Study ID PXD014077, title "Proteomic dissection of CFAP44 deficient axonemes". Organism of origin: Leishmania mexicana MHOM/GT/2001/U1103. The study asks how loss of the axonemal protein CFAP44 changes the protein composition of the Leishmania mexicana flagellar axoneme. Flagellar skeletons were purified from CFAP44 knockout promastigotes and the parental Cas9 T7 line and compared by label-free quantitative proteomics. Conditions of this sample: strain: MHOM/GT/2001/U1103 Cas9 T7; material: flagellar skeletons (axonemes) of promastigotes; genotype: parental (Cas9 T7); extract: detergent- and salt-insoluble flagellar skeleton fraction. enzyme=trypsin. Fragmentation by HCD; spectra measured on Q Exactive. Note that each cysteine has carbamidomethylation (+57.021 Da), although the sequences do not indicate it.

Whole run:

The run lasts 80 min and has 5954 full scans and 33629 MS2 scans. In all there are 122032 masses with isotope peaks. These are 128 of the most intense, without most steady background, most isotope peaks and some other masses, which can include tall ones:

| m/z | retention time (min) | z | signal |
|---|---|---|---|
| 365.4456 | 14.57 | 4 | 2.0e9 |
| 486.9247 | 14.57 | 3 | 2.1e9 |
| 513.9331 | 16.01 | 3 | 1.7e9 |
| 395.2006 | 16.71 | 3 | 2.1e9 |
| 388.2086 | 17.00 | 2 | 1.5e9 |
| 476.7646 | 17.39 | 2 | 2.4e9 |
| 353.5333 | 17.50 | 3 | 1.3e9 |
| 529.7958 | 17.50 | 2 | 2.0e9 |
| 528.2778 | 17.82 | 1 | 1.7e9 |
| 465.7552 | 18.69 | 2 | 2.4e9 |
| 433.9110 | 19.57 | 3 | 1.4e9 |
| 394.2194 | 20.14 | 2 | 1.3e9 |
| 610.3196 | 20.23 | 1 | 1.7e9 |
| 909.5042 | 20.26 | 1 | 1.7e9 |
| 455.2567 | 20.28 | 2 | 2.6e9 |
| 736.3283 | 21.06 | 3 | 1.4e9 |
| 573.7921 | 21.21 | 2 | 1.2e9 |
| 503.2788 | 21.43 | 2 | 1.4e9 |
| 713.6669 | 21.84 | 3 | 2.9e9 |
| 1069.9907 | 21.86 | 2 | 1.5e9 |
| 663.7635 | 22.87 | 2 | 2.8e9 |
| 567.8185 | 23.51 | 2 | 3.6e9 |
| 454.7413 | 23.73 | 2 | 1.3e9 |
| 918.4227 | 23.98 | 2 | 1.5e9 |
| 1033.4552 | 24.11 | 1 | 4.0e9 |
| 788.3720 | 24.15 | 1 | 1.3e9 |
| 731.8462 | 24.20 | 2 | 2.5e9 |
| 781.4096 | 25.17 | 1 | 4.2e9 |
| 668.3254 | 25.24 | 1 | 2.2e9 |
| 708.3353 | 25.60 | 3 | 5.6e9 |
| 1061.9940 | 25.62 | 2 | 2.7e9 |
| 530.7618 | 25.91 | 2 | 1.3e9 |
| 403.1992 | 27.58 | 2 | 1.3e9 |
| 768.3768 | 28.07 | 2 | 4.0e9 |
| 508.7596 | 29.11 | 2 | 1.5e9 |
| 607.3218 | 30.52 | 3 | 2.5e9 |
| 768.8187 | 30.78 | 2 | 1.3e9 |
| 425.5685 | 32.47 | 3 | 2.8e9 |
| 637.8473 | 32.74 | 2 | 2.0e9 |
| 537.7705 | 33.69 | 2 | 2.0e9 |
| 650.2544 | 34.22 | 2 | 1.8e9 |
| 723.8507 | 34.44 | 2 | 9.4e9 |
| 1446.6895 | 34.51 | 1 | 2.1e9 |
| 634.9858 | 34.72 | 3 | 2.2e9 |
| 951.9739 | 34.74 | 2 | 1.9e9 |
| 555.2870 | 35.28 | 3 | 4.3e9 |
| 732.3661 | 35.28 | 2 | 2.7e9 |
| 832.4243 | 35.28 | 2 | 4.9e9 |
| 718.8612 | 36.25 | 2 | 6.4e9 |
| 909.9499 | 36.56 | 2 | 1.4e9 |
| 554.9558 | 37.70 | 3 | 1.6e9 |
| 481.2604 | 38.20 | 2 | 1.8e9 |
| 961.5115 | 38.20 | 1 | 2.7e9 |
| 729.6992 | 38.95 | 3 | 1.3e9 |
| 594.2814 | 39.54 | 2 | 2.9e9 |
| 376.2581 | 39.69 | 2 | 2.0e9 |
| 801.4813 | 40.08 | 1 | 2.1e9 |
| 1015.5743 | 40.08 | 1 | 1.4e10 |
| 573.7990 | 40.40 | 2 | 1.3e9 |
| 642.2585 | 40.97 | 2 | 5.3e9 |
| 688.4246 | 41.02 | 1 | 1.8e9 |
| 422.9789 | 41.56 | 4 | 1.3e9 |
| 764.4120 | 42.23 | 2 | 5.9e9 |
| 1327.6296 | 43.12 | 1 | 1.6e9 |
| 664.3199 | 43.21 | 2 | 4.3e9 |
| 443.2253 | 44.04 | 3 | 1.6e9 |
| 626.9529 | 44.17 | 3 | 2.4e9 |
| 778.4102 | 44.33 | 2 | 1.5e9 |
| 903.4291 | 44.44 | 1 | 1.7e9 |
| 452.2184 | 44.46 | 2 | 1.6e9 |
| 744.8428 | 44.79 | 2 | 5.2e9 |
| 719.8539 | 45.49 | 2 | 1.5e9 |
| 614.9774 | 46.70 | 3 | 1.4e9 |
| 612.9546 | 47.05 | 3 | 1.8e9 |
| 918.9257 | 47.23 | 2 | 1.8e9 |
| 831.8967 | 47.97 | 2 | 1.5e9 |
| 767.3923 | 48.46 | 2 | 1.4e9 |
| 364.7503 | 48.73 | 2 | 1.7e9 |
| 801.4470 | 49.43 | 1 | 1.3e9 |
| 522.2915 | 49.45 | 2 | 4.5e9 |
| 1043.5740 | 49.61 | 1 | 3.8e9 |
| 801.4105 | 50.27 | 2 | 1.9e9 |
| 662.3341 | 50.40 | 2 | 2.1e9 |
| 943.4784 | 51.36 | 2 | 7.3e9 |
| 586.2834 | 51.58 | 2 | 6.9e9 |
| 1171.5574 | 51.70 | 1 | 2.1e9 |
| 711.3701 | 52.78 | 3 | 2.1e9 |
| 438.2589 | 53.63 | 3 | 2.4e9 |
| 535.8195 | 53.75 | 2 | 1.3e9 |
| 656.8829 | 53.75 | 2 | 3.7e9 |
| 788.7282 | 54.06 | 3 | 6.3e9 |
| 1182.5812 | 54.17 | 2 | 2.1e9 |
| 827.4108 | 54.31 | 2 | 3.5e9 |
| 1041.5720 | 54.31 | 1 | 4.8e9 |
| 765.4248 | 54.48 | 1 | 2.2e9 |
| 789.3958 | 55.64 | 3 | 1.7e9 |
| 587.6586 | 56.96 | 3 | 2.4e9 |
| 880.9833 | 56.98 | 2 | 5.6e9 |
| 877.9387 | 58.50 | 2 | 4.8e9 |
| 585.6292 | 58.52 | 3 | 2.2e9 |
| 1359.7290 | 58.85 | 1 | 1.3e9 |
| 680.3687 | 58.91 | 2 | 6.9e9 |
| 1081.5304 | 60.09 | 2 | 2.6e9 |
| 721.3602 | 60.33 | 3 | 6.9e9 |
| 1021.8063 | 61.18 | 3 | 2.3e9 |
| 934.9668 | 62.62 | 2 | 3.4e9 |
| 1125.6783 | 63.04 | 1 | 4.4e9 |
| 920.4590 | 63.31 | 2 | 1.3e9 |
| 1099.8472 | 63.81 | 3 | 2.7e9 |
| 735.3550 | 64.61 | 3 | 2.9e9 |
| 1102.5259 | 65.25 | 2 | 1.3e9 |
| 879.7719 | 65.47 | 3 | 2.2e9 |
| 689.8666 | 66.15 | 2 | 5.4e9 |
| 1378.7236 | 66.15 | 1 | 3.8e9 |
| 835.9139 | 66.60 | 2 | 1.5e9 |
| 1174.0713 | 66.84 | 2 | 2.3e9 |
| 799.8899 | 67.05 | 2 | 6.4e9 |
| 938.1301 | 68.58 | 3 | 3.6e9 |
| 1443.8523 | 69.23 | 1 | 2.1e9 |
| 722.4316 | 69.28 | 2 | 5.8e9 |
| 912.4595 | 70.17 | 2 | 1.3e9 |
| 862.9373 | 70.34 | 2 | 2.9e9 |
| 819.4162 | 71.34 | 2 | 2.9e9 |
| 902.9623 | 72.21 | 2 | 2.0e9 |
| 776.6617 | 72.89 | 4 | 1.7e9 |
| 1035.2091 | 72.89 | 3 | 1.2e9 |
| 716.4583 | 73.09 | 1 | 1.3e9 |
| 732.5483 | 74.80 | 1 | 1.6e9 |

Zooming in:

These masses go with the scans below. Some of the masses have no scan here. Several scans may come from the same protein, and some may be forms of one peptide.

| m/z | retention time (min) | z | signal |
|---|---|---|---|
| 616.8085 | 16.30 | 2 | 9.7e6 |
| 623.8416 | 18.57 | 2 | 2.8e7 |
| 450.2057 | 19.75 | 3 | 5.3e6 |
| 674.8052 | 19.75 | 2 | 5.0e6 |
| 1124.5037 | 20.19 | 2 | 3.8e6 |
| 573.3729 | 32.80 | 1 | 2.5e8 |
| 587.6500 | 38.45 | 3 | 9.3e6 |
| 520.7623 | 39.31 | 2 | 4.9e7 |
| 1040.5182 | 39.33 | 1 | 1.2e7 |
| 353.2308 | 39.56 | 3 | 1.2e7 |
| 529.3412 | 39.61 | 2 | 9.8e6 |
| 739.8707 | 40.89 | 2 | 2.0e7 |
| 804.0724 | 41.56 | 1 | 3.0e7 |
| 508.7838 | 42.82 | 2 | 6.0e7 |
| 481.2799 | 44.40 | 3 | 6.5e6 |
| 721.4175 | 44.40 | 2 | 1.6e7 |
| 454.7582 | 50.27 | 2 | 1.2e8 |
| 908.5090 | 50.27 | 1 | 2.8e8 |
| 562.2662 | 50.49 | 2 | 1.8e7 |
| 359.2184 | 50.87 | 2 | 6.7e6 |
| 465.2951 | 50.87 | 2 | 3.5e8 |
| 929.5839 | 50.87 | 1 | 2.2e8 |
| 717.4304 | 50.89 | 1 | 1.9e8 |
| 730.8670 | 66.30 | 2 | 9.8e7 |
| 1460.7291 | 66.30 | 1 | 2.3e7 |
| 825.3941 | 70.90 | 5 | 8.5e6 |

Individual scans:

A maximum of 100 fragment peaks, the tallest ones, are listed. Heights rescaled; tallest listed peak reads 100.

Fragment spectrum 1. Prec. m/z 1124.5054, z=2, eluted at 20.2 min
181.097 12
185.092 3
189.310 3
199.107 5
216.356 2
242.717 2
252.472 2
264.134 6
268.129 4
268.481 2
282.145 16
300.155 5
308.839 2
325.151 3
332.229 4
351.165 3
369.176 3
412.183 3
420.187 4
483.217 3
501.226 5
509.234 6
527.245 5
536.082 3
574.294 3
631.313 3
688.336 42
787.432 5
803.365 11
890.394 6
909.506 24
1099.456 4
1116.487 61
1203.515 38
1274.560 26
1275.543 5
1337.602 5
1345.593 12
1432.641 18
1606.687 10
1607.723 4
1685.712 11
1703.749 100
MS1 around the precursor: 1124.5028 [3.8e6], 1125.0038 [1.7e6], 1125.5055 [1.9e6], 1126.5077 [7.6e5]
Match: ASSPTTPSSSAASPESDGGGSTGPR - almost certain, 99%
From: Short-chain dehydrogenase (LMXM_36_2340, E9AT11)
Peak annotations: 574.294 = y6; 631.313 = y7; 688.336 = y8; 803.365 = y9; 890.394 = y10; 1116.487 = y12; 1203.515 = y13; 1274.560 = y14; 1345.593 = y15; 1432.641 = y16; 1606.687 = y18; 1703.749 = y19; 1099.456 = y12-NH3; 1685.712 = y19-H2O; 325.151 = b4-H2O; 527.245 = b6-H2O; 181.097 = internal PT-H2O; 185.092 = internal SP; 199.107 = internal PT; 282.145 = internal PTT-H2O; 300.155 = internal PTT; 501.226 = internal PSSSAA

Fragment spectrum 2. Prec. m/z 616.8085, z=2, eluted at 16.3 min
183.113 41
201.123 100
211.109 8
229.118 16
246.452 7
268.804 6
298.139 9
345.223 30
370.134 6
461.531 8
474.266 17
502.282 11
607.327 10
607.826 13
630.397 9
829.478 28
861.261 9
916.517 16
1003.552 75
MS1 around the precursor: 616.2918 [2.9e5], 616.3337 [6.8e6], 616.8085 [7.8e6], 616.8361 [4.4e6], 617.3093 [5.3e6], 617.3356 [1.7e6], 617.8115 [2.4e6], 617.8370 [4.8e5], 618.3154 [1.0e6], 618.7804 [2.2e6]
Match: no peptide assigned

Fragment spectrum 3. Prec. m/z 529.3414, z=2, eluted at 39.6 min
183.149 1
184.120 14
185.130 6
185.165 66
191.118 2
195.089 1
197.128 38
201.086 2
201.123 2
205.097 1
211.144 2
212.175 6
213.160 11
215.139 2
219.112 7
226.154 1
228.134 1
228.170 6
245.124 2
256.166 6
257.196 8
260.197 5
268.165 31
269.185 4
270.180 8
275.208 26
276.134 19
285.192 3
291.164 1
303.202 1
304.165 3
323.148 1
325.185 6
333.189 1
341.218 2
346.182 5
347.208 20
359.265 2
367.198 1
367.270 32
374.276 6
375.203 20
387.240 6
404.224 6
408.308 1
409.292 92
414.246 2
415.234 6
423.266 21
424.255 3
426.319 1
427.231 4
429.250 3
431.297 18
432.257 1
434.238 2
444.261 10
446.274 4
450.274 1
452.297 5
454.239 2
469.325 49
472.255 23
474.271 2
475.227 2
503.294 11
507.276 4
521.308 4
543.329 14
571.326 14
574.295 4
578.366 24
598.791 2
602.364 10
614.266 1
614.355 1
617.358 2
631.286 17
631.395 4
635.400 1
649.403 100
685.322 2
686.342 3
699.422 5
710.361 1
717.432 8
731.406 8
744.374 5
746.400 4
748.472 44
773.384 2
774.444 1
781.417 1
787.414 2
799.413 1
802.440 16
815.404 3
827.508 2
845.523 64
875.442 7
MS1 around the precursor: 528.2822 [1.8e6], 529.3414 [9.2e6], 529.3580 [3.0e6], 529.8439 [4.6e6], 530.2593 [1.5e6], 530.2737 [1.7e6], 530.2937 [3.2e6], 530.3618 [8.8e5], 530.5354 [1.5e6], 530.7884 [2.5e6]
Match: LVPVAFGVKK - almost certain, 99%
From: Translation elongation factor 1-beta (LMXM_33_0840, E9B4Q5)
Peak annotations: 275.208 = y2; 374.276 = y3; 431.297 = y4; 578.366 = y5; 649.403 = y6; 748.472 = y7; 845.523 = y8; 423.266 = y8²⁺; 213.160 = b2; 257.196 = y2-H2O; 185.165 = a2; 268.165 = internal PVA; 276.134 = internal AFG; 285.192 = internal GVK; 304.165 = internal FGV; 375.203 = internal VAFG; 415.234 = internal PVAF; 432.257 = internal FGVK; 472.255 = internal PVAFG; 571.326 = internal PVAFGV
Likely interfering peptide: RMVEDLAAQVEGNR (3+), giving 346.182 = y3; 475.227 = y4; 574.295 = y5; 631.286 = b5; 744.374 = b6; 815.404 = b7

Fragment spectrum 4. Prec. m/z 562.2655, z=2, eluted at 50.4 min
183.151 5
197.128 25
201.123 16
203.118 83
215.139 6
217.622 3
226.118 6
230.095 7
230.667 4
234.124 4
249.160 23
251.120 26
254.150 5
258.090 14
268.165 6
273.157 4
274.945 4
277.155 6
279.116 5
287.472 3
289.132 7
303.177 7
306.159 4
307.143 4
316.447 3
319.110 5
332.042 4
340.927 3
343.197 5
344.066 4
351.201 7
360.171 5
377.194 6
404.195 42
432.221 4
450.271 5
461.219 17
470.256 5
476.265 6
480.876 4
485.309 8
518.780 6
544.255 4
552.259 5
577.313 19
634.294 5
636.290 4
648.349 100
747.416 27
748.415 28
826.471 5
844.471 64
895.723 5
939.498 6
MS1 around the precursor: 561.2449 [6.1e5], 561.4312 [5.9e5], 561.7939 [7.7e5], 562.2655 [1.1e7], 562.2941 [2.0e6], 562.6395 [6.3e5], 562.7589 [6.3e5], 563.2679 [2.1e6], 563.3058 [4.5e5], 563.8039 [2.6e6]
Match: no peptide assigned

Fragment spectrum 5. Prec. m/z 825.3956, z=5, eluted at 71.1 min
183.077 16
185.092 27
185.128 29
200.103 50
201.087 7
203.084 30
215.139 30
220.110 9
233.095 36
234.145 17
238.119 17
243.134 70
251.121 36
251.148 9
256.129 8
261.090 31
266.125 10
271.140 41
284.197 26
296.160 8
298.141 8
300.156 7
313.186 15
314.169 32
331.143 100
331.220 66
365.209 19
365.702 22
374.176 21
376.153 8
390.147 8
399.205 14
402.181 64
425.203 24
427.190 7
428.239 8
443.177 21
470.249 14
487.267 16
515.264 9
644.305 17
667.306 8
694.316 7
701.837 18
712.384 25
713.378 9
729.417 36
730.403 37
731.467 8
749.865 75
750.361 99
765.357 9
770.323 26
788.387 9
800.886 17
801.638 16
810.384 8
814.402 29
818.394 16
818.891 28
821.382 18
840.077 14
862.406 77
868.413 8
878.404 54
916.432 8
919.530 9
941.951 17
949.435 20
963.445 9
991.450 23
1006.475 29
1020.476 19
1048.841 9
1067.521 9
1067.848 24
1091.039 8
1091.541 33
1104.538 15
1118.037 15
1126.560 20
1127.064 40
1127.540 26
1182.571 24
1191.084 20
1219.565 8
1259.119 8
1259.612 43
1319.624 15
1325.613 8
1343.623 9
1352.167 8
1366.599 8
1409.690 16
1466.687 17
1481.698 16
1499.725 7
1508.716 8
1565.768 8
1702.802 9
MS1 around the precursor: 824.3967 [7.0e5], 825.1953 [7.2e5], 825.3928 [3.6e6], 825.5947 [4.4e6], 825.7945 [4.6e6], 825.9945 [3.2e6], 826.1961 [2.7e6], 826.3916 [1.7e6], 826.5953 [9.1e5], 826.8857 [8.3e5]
Match: MAQALEMFGPTEDALHQAGIEFVHPAEEVEDGNLNRR via the M+1 peak - highly likely, 90%
From: Paraflagellar rod protein 2C (LMXM_16_1430, E9AQV6)
Peak annotations: 331.220 = y2; 729.417 = y6; 365.209 = y6²⁺; 749.865 = y13²⁺; 818.394 = y14²⁺; 1091.039 = y19²⁺; 1126.560 = y20²⁺; 1259.119 = y22²⁺; 1067.521 = y29³⁺; 203.084 = b2; 331.143 = b3; 402.181 = b4; 515.264 = b5; 644.305 = b6; 428.239 = y3-NH3; 712.384 = y6-NH3; 1481.698 = y13-NH3; 1118.037 = y20-NH3²⁺; 991.450 = b19-NH3²⁺; 487.267 = a5; 238.119 = internal GPT-H2O; 256.129 = internal GPT; 271.140 = internal AQA; 296.160 = internal ALE-H2O; 298.141 = internal PAE; 300.156 = internal DAL; 313.186 = internal QAL; 314.169 = internal ALE; 374.176 = internal LEM; 443.177 = internal PTED; 750.361 = y13²⁺ iso1; 818.891 = y14²⁺ iso1; 1067.848 = y29³⁺ iso1; 1091.541 = y19²⁺ iso1; 1127.064 = y20²⁺ iso1; 1259.612 = y22²⁺ iso1

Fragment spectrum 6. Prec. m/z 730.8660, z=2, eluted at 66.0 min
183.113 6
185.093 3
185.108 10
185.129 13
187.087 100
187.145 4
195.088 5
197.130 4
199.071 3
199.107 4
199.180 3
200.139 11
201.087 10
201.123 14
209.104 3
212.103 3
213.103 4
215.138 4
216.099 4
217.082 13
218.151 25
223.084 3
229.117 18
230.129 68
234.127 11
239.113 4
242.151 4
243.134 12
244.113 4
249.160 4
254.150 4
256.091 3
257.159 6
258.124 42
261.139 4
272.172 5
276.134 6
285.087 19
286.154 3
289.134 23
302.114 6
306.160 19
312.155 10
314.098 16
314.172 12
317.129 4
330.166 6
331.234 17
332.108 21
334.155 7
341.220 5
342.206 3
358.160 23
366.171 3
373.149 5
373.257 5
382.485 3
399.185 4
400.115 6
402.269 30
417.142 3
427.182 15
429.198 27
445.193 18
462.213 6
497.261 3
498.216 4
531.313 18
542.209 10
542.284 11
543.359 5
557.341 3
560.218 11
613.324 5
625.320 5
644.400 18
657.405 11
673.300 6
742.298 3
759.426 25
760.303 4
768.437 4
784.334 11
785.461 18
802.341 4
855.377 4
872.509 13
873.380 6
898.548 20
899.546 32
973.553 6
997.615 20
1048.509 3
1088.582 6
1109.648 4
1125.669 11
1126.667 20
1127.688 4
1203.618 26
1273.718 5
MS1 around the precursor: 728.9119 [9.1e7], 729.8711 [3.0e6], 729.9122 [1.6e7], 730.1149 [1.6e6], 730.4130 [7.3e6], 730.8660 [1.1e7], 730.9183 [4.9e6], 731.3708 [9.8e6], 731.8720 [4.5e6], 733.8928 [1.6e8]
Match: AWDDTIDLEALAK - almost certain, 99%
From: Translation elongation factor 1-beta (LMXM_33_0840, E9B4Q5)
Peak annotations: 218.151 = y2; 331.234 = y3; 402.269 = y4; 531.313 = y5; 644.400 = y6; 759.426 = y7; 872.509 = y8; 973.553 = y9; 1088.582 = y10; 1203.618 = y11; 258.124 = b2; 373.149 = b3; 200.139 = y2-H2O; 201.123 = y2-NH3; 230.129 = a2; 312.155 = internal DTI-H2O; 314.098 = internal DDT-H2O; 314.172 = internal LEA; 330.166 = internal DTI; 332.108 = internal DDT; 358.160 = internal DLE; 417.142 = internal WDD; 429.198 = internal DLEA; 445.193 = internal DDTI

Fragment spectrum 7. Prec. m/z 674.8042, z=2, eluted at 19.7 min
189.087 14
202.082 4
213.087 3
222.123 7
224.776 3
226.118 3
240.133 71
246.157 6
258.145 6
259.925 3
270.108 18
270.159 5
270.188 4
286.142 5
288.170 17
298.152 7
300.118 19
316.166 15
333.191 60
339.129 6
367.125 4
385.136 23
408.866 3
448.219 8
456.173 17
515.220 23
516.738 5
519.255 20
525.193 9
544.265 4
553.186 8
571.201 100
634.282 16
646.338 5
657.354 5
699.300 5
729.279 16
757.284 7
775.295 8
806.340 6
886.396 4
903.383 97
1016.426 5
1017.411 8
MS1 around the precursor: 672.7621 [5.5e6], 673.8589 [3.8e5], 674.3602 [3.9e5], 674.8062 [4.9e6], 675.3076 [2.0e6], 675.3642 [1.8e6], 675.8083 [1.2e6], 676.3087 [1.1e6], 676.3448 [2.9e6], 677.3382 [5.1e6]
Match: STEKPGDDADWK - almost certain, 99%
From: Uncharacterized protein (LMXM_29_2400, E9B113)
Peak annotations: 333.191 = y2; 448.219 = y3; 519.255 = y4; 634.282 = y5; 903.383 = y8; 189.087 = b2; 316.166 = y2-NH3; 300.118 = b3-H2O; 270.108 = internal PGD; 385.136 = internal PGDD; 456.173 = internal PGDDA; 571.201 = internal PGDDAD

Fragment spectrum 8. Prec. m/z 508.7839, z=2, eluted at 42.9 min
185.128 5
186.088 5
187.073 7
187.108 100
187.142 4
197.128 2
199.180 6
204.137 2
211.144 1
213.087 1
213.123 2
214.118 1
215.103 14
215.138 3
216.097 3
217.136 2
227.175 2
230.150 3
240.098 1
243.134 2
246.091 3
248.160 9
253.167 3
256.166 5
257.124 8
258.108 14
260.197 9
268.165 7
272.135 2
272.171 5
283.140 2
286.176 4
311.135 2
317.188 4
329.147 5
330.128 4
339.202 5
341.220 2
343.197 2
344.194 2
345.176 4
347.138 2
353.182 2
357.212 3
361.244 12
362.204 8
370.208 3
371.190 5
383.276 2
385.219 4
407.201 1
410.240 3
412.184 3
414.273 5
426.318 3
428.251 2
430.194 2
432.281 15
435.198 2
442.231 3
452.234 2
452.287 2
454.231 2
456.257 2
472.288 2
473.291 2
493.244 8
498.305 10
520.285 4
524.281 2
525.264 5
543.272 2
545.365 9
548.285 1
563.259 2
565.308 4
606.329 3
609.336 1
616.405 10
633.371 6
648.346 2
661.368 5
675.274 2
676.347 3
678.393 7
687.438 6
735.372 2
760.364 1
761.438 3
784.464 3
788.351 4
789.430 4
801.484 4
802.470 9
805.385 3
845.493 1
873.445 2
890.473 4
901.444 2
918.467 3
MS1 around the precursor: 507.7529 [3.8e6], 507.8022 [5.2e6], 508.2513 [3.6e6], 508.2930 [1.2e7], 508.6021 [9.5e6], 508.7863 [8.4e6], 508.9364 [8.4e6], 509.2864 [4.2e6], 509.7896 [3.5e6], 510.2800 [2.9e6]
Match: unassigned

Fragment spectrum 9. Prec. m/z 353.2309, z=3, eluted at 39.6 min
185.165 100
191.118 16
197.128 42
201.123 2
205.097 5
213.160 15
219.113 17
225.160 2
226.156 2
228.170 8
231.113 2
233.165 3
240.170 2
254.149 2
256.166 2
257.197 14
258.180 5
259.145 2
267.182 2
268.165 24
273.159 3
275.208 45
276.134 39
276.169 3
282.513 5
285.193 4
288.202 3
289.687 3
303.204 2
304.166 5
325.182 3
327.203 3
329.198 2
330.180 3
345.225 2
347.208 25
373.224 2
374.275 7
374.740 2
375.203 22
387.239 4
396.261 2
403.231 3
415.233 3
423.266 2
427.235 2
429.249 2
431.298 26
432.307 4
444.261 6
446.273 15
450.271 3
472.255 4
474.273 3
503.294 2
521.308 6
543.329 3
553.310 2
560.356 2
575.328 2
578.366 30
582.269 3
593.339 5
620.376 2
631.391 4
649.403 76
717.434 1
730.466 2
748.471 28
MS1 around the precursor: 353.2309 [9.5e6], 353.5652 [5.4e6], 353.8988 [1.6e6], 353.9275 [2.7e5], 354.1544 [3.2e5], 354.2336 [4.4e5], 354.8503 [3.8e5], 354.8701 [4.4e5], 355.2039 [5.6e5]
Same neutral mass as scan 3, in a different charge state and at about the same time. The peaks in common include that scan's b2, y2, y3, y4, y5, y6, y7 and y8²⁺.
Match: LVPVAFGVKK - almost certain, 99%
From: Translation elongation factor 1-beta (LMXM_33_0840, E9B4Q5)
Peak annotations: 275.208 = y2; 374.275 = y3; 431.298 = y4; 578.366 = y5; 289.687 = y5²⁺; 649.403 = y6; 748.471 = y7; 374.740 = y7²⁺; 423.266 = y8²⁺; 282.513 = y8³⁺; 213.160 = b2; 257.197 = y2-H2O; 258.180 = y2-NH3; 185.165 = a2; 191.118 = internal AF-CO; 197.128 = internal VP; 205.097 = internal FG; 219.113 = internal AF; 228.170 = internal VK; 268.165 = internal PVA; 276.134 = internal AFG; 285.193 = internal GVK; 304.166 = internal FGV; 375.203 = internal VAFG; 415.233 = internal PVAF; 472.255 = internal PVAFG

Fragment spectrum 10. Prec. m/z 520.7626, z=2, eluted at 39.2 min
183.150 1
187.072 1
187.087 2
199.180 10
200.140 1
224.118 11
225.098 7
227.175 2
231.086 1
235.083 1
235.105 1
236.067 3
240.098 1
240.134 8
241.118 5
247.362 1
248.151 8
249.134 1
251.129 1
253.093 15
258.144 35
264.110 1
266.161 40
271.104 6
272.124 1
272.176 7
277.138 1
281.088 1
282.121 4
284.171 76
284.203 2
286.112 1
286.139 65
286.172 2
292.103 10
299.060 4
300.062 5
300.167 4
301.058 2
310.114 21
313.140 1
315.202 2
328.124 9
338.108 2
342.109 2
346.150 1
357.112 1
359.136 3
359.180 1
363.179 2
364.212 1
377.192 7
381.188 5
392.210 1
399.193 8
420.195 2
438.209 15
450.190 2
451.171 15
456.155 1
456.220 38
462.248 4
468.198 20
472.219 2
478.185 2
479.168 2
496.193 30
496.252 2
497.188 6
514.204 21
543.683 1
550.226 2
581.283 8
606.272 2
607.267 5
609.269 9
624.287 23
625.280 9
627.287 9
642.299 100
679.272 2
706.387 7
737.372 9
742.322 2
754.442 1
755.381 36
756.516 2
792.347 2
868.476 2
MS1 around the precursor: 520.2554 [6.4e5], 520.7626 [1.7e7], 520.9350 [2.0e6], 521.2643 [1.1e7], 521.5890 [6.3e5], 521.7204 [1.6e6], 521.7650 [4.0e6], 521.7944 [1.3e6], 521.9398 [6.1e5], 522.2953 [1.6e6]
Match: DGLIWGDHK - almost certain, 99%
From: Translation elongation factor 1-beta (LMXM_33_0840, E9B4Q5)
Peak annotations: 284.171 = y2; 399.193 = y3; 456.220 = y4; 642.299 = y5; 755.381 = y6; 868.476 = y7; 286.139 = b3; 266.161 = y2-H2O; 381.188 = y3-H2O; 438.209 = y4-H2O; 624.287 = y5-H2O; 313.140 = y5-NH3²⁺; 737.372 = y6-H2O; 258.144 = a3; 199.180 = internal LI-CO; 225.098 = internal DH-CO; 227.175 = internal LI; 253.093 = internal DH; 310.114 = internal GDH; 359.136 = internal WGD; 472.219 = internal IWGD; 496.193 = internal WGDH

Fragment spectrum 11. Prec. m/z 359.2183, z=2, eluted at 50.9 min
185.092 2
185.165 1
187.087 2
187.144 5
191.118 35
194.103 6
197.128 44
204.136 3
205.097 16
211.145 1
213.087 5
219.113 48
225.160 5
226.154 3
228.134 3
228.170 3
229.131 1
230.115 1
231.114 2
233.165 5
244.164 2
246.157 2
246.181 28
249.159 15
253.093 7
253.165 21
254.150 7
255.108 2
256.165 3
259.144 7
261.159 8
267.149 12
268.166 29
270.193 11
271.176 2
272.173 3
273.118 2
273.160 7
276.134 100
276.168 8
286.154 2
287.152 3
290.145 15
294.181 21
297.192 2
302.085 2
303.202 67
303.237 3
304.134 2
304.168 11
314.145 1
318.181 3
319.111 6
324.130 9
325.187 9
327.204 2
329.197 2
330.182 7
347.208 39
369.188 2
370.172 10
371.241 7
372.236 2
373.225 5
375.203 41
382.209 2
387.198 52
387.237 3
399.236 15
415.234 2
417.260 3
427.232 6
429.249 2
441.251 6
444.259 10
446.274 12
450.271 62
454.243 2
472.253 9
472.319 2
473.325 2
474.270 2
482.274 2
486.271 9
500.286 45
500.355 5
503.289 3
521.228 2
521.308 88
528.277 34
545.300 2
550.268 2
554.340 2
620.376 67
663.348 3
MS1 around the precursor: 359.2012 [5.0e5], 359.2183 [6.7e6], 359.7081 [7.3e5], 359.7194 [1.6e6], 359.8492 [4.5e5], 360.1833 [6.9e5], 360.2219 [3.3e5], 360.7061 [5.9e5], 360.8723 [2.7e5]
Match: PVAFGVK - highly likely, 95%
From: Translation elongation factor 1-beta (LMXM_33_0840, E9B4Q5)
Peak annotations: 246.181 = y2; 303.202 = y3; 450.271 = y4; 521.308 = y5; 261.159 = y5²⁺; 620.376 = y6; 197.128 = b2; 268.166 = b3; 415.234 = b4; 472.253 = b5; 228.170 = y2-H2O; 454.243 = b5-H2O; 387.237 = a4; 444.259 = a5; 276.134 = internal AFG; 304.168 = internal FGV; 318.181 = internal VAF; 375.203 = internal VAFG

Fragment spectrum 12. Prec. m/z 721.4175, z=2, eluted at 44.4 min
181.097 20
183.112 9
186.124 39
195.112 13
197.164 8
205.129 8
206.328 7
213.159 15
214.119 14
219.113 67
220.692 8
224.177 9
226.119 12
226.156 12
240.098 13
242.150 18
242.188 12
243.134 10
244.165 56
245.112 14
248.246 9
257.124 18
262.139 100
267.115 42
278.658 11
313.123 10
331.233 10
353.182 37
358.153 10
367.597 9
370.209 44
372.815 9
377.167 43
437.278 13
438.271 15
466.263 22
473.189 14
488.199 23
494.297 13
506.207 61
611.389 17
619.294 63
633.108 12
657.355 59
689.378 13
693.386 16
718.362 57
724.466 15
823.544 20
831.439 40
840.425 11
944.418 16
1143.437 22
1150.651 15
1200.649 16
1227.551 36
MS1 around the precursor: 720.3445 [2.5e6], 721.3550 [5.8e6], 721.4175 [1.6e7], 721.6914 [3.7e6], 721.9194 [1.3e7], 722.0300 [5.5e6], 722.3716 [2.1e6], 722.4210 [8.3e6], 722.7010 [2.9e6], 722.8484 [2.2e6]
Match: KLQQLIVIEDDK - almost certain, 99%
From: Translation elongation factor 1-beta (LMXM_33_0840, E9B4Q5)
Peak annotations: 262.139 = y2; 377.167 = y3; 506.207 = y4; 619.294 = y5; 718.362 = y6; 831.439 = y7; 1200.649 = y10; 242.188 = b2; 611.389 = b5; 724.466 = b6; 823.544 = b7; 245.112 = y2-NH3; 488.199 = y4-H2O; 224.177 = b2-H2O; 370.209 = internal LQQ; 473.189 = internal IEDD

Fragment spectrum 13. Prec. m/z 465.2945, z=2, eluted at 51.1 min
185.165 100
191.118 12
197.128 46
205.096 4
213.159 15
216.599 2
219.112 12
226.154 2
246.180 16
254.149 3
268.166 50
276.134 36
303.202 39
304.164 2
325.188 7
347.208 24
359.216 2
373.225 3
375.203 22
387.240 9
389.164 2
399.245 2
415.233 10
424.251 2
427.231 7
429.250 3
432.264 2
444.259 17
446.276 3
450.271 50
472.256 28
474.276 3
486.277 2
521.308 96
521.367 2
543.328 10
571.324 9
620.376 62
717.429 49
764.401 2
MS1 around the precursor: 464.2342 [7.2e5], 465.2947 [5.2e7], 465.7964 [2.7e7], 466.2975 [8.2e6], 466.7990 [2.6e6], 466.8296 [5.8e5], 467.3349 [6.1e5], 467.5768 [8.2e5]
Relative to scan 3, this peptide measures about 128.09 Da lighter. Shared peaks include scan 3's b2. Shifted by that mass: that scan's y3 to 246.180 (y2 here), y4 to 303.202 (y3 here), y5 to 450.271 (y4 here), y6 to 521.308 (y5 here), y7 to 620.376 (y6 here).
Match: LVPVAFGVK - almost certain, 99%
From: Translation elongation factor 1-beta (LMXM_33_0840, E9B4Q5)
Peak annotations: 246.180 = y2; 303.202 = y3; 450.271 = y4; 521.308 = y5; 620.376 = y6; 717.429 = y7; 359.216 = y7²⁺; 213.159 = b2; 185.165 = a2; 191.118 = internal AF-CO; 197.128 = internal VP; 205.096 = internal FG; 219.112 = internal AF; 268.166 = internal PVA; 276.134 = internal AFG; 304.164 = internal FGV; 375.203 = internal VAFG; 415.233 = internal PVAF; 472.256 = internal PVAFG; 571.324 = internal PVAFGV

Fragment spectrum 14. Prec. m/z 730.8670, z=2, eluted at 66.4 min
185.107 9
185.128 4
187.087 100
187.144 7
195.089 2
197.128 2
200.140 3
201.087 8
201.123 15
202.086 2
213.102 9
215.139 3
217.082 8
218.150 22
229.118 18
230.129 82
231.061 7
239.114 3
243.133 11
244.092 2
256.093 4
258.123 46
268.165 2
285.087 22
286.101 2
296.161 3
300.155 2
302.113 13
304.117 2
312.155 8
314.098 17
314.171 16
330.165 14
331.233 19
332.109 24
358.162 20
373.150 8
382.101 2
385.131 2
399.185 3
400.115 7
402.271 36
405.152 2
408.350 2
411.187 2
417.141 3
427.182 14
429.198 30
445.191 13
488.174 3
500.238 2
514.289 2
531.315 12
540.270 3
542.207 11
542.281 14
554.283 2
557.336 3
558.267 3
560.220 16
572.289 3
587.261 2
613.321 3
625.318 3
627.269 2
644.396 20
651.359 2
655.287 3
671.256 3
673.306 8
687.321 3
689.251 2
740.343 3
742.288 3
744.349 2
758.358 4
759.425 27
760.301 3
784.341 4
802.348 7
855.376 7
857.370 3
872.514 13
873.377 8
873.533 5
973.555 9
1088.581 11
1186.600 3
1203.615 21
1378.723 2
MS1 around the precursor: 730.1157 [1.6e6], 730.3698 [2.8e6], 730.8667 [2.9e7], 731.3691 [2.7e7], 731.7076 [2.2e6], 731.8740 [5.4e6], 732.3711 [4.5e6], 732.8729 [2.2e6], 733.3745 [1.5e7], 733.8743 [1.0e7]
Same precursor as scan 6 and at about the same time. Recurring here: that scan's y4, y5, y6, y7, y8, y9, y10 and y11.
Match: AWDDTIDLEALAK - almost certain, 99%
From: Translation elongation factor 1-beta (LMXM_33_0840, E9B4Q5)
Peak annotations: 218.150 = y2; 331.233 = y3; 402.271 = y4; 531.315 = y5; 644.396 = y6; 759.425 = y7; 872.514 = y8; 973.555 = y9; 1088.581 = y10; 1203.615 = y11; 258.123 = b2; 373.150 = b3; 488.174 = b4; 200.140 = y2-H2O; 201.123 = y2-NH3; 514.289 = y5-NH3; 230.129 = a2; 296.161 = internal LEA-H2O; 312.155 = internal DTI-H2O; 314.098 = internal DDT-H2O; 314.171 = internal LEA; 330.165 = internal DTI; 332.109 = internal DDT; 358.162 = internal DLE; 417.141 = internal WDD; 429.198 = internal DLEA; 445.191 = internal DDTI

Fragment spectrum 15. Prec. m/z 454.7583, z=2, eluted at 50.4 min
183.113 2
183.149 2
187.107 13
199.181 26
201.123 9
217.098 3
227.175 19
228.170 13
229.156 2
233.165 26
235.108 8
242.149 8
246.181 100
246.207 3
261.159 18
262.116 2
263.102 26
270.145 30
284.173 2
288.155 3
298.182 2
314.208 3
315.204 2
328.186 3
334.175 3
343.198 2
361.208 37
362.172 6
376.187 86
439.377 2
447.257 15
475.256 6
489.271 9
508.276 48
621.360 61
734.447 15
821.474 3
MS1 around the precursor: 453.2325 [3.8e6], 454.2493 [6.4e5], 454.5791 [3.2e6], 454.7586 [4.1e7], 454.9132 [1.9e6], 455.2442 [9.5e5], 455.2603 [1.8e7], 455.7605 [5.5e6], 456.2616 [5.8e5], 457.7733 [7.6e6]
Match: SSILFDVK - almost certain, 99%
From: Translation elongation factor 1-beta (LMXM_33_0840, E9B4Q5)
Peak annotations: 246.181 = y2; 361.208 = y3; 508.276 = y4; 621.360 = y5; 734.447 = y6; 821.474 = y7; 288.155 = b3; 228.170 = y2-H2O; 229.156 = y2-NH3; 343.198 = y3-H2O; 270.145 = b3-H2O; 183.113 = internal SI-H2O; 199.181 = internal IL-CO; 201.123 = internal SI; 227.175 = internal IL; 233.165 = internal LF-CO; 235.108 = internal FD-CO; 261.159 = internal LF; 263.102 = internal FD; 314.208 = internal SIL; 362.172 = internal FDV; 376.187 = internal LFD; 475.256 = internal LFDV; 489.271 = internal ILFD

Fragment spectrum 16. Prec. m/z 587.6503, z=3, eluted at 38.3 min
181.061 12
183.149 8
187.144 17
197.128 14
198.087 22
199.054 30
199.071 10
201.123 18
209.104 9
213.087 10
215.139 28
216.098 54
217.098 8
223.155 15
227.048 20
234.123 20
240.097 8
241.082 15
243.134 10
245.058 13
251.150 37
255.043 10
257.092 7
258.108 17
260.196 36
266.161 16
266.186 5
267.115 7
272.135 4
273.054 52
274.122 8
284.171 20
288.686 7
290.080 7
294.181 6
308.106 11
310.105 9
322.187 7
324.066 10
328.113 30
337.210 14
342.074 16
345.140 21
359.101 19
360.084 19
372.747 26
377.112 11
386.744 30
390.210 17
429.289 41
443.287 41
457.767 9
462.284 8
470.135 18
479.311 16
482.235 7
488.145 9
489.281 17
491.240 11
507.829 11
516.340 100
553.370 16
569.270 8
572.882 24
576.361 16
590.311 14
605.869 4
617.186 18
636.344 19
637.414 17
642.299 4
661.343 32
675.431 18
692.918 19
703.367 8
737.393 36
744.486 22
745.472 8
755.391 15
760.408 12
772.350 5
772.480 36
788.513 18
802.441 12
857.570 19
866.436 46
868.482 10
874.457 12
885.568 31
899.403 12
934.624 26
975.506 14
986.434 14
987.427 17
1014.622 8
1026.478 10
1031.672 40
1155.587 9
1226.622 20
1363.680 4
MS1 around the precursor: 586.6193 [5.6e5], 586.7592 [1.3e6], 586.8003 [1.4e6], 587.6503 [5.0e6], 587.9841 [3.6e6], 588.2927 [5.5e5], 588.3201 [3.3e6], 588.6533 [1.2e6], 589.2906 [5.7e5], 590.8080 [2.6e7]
Match: LHAIERDGLIWGDHK via the M+1 peak - more likely than not, 80%; something unlisted - less likely, 20%
From: Translation elongation factor 1-beta (LMXM_33_0840, E9B4Q5), if the peptide is right
Peak annotations: 284.171 = y2; 642.299 = y5; 251.150 = b2; 322.187 = b3; 266.161 = y2-H2O; 874.457 = b8-H2O; 223.155 = a2

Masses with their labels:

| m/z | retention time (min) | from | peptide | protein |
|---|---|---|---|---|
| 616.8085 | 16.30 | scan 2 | unknown | - |
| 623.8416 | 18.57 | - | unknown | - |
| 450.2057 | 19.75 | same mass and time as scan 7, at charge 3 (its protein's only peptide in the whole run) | STEKPGDDADWK | Uncharacterized protein (E9B113) (rests on one peptide) |
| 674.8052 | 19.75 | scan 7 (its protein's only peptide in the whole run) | STEKPGDDADWK | Uncharacterized protein (E9B113) (rests on one peptide) |
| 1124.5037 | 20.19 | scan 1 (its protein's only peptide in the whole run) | ASSPTTPSSSAASPESDGGGSTGPR | Short-chain dehydrogenase (E9AT11) (rests on one peptide) |
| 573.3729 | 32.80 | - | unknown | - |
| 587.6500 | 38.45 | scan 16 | LHAIERDGLIWGDHK via the M+1 peak (uncertain) | Translation elongation factor 1-beta (E9B4Q5), if the peptide is right |
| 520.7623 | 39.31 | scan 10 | DGLIWGDHK | Translation elongation factor 1-beta (E9B4Q5) |
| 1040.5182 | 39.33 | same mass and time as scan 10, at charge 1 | DGLIWGDHK | Translation elongation factor 1-beta (E9B4Q5) |
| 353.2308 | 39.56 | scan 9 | LVPVAFGVKK | Translation elongation factor 1-beta (E9B4Q5) |
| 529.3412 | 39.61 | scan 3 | LVPVAFGVKK | Translation elongation factor 1-beta (E9B4Q5) |
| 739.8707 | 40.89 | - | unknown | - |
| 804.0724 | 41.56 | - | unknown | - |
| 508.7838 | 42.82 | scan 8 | unknown | - |
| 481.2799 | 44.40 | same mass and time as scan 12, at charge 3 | KLQQLIVIEDDK | Translation elongation factor 1-beta (E9B4Q5) |
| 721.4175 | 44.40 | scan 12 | KLQQLIVIEDDK | Translation elongation factor 1-beta (E9B4Q5) |
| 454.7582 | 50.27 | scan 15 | SSILFDVK | Translation elongation factor 1-beta (E9B4Q5) |
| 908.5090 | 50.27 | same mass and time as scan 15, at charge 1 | SSILFDVK | Translation elongation factor 1-beta (E9B4Q5) |
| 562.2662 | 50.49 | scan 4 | unknown | - |
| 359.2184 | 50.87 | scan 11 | PVAFGVK | Translation elongation factor 1-beta (E9B4Q5) |
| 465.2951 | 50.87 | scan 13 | LVPVAFGVK | Translation elongation factor 1-beta (E9B4Q5) |
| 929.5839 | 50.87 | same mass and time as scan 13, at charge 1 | LVPVAFGVK | Translation elongation factor 1-beta (E9B4Q5) |
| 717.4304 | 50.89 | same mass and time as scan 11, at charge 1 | PVAFGVK | Translation elongation factor 1-beta (E9B4Q5) |
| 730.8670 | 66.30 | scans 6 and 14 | AWDDTIDLEALAK | Translation elongation factor 1-beta (E9B4Q5) |
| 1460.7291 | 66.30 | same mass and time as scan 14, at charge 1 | AWDDTIDLEALAK | Translation elongation factor 1-beta (E9B4Q5) |
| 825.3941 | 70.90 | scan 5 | MAQALEMFGPTEDALHQAGIEFVHPAEEVEDGNLNRR via the M+1 peak | Paraflagellar rod protein 2C (E9AQV6) |

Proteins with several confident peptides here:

- Scans 3, 6, 9, 10, 11, 12, 13, 14 and 15: 7 peptides of Translation elongation factor 1-beta (LMXM_33_0840, E9B4Q5). These scans cover residues 236-256 and 264-293 of its 321 residues. Scan 16 may belong here too.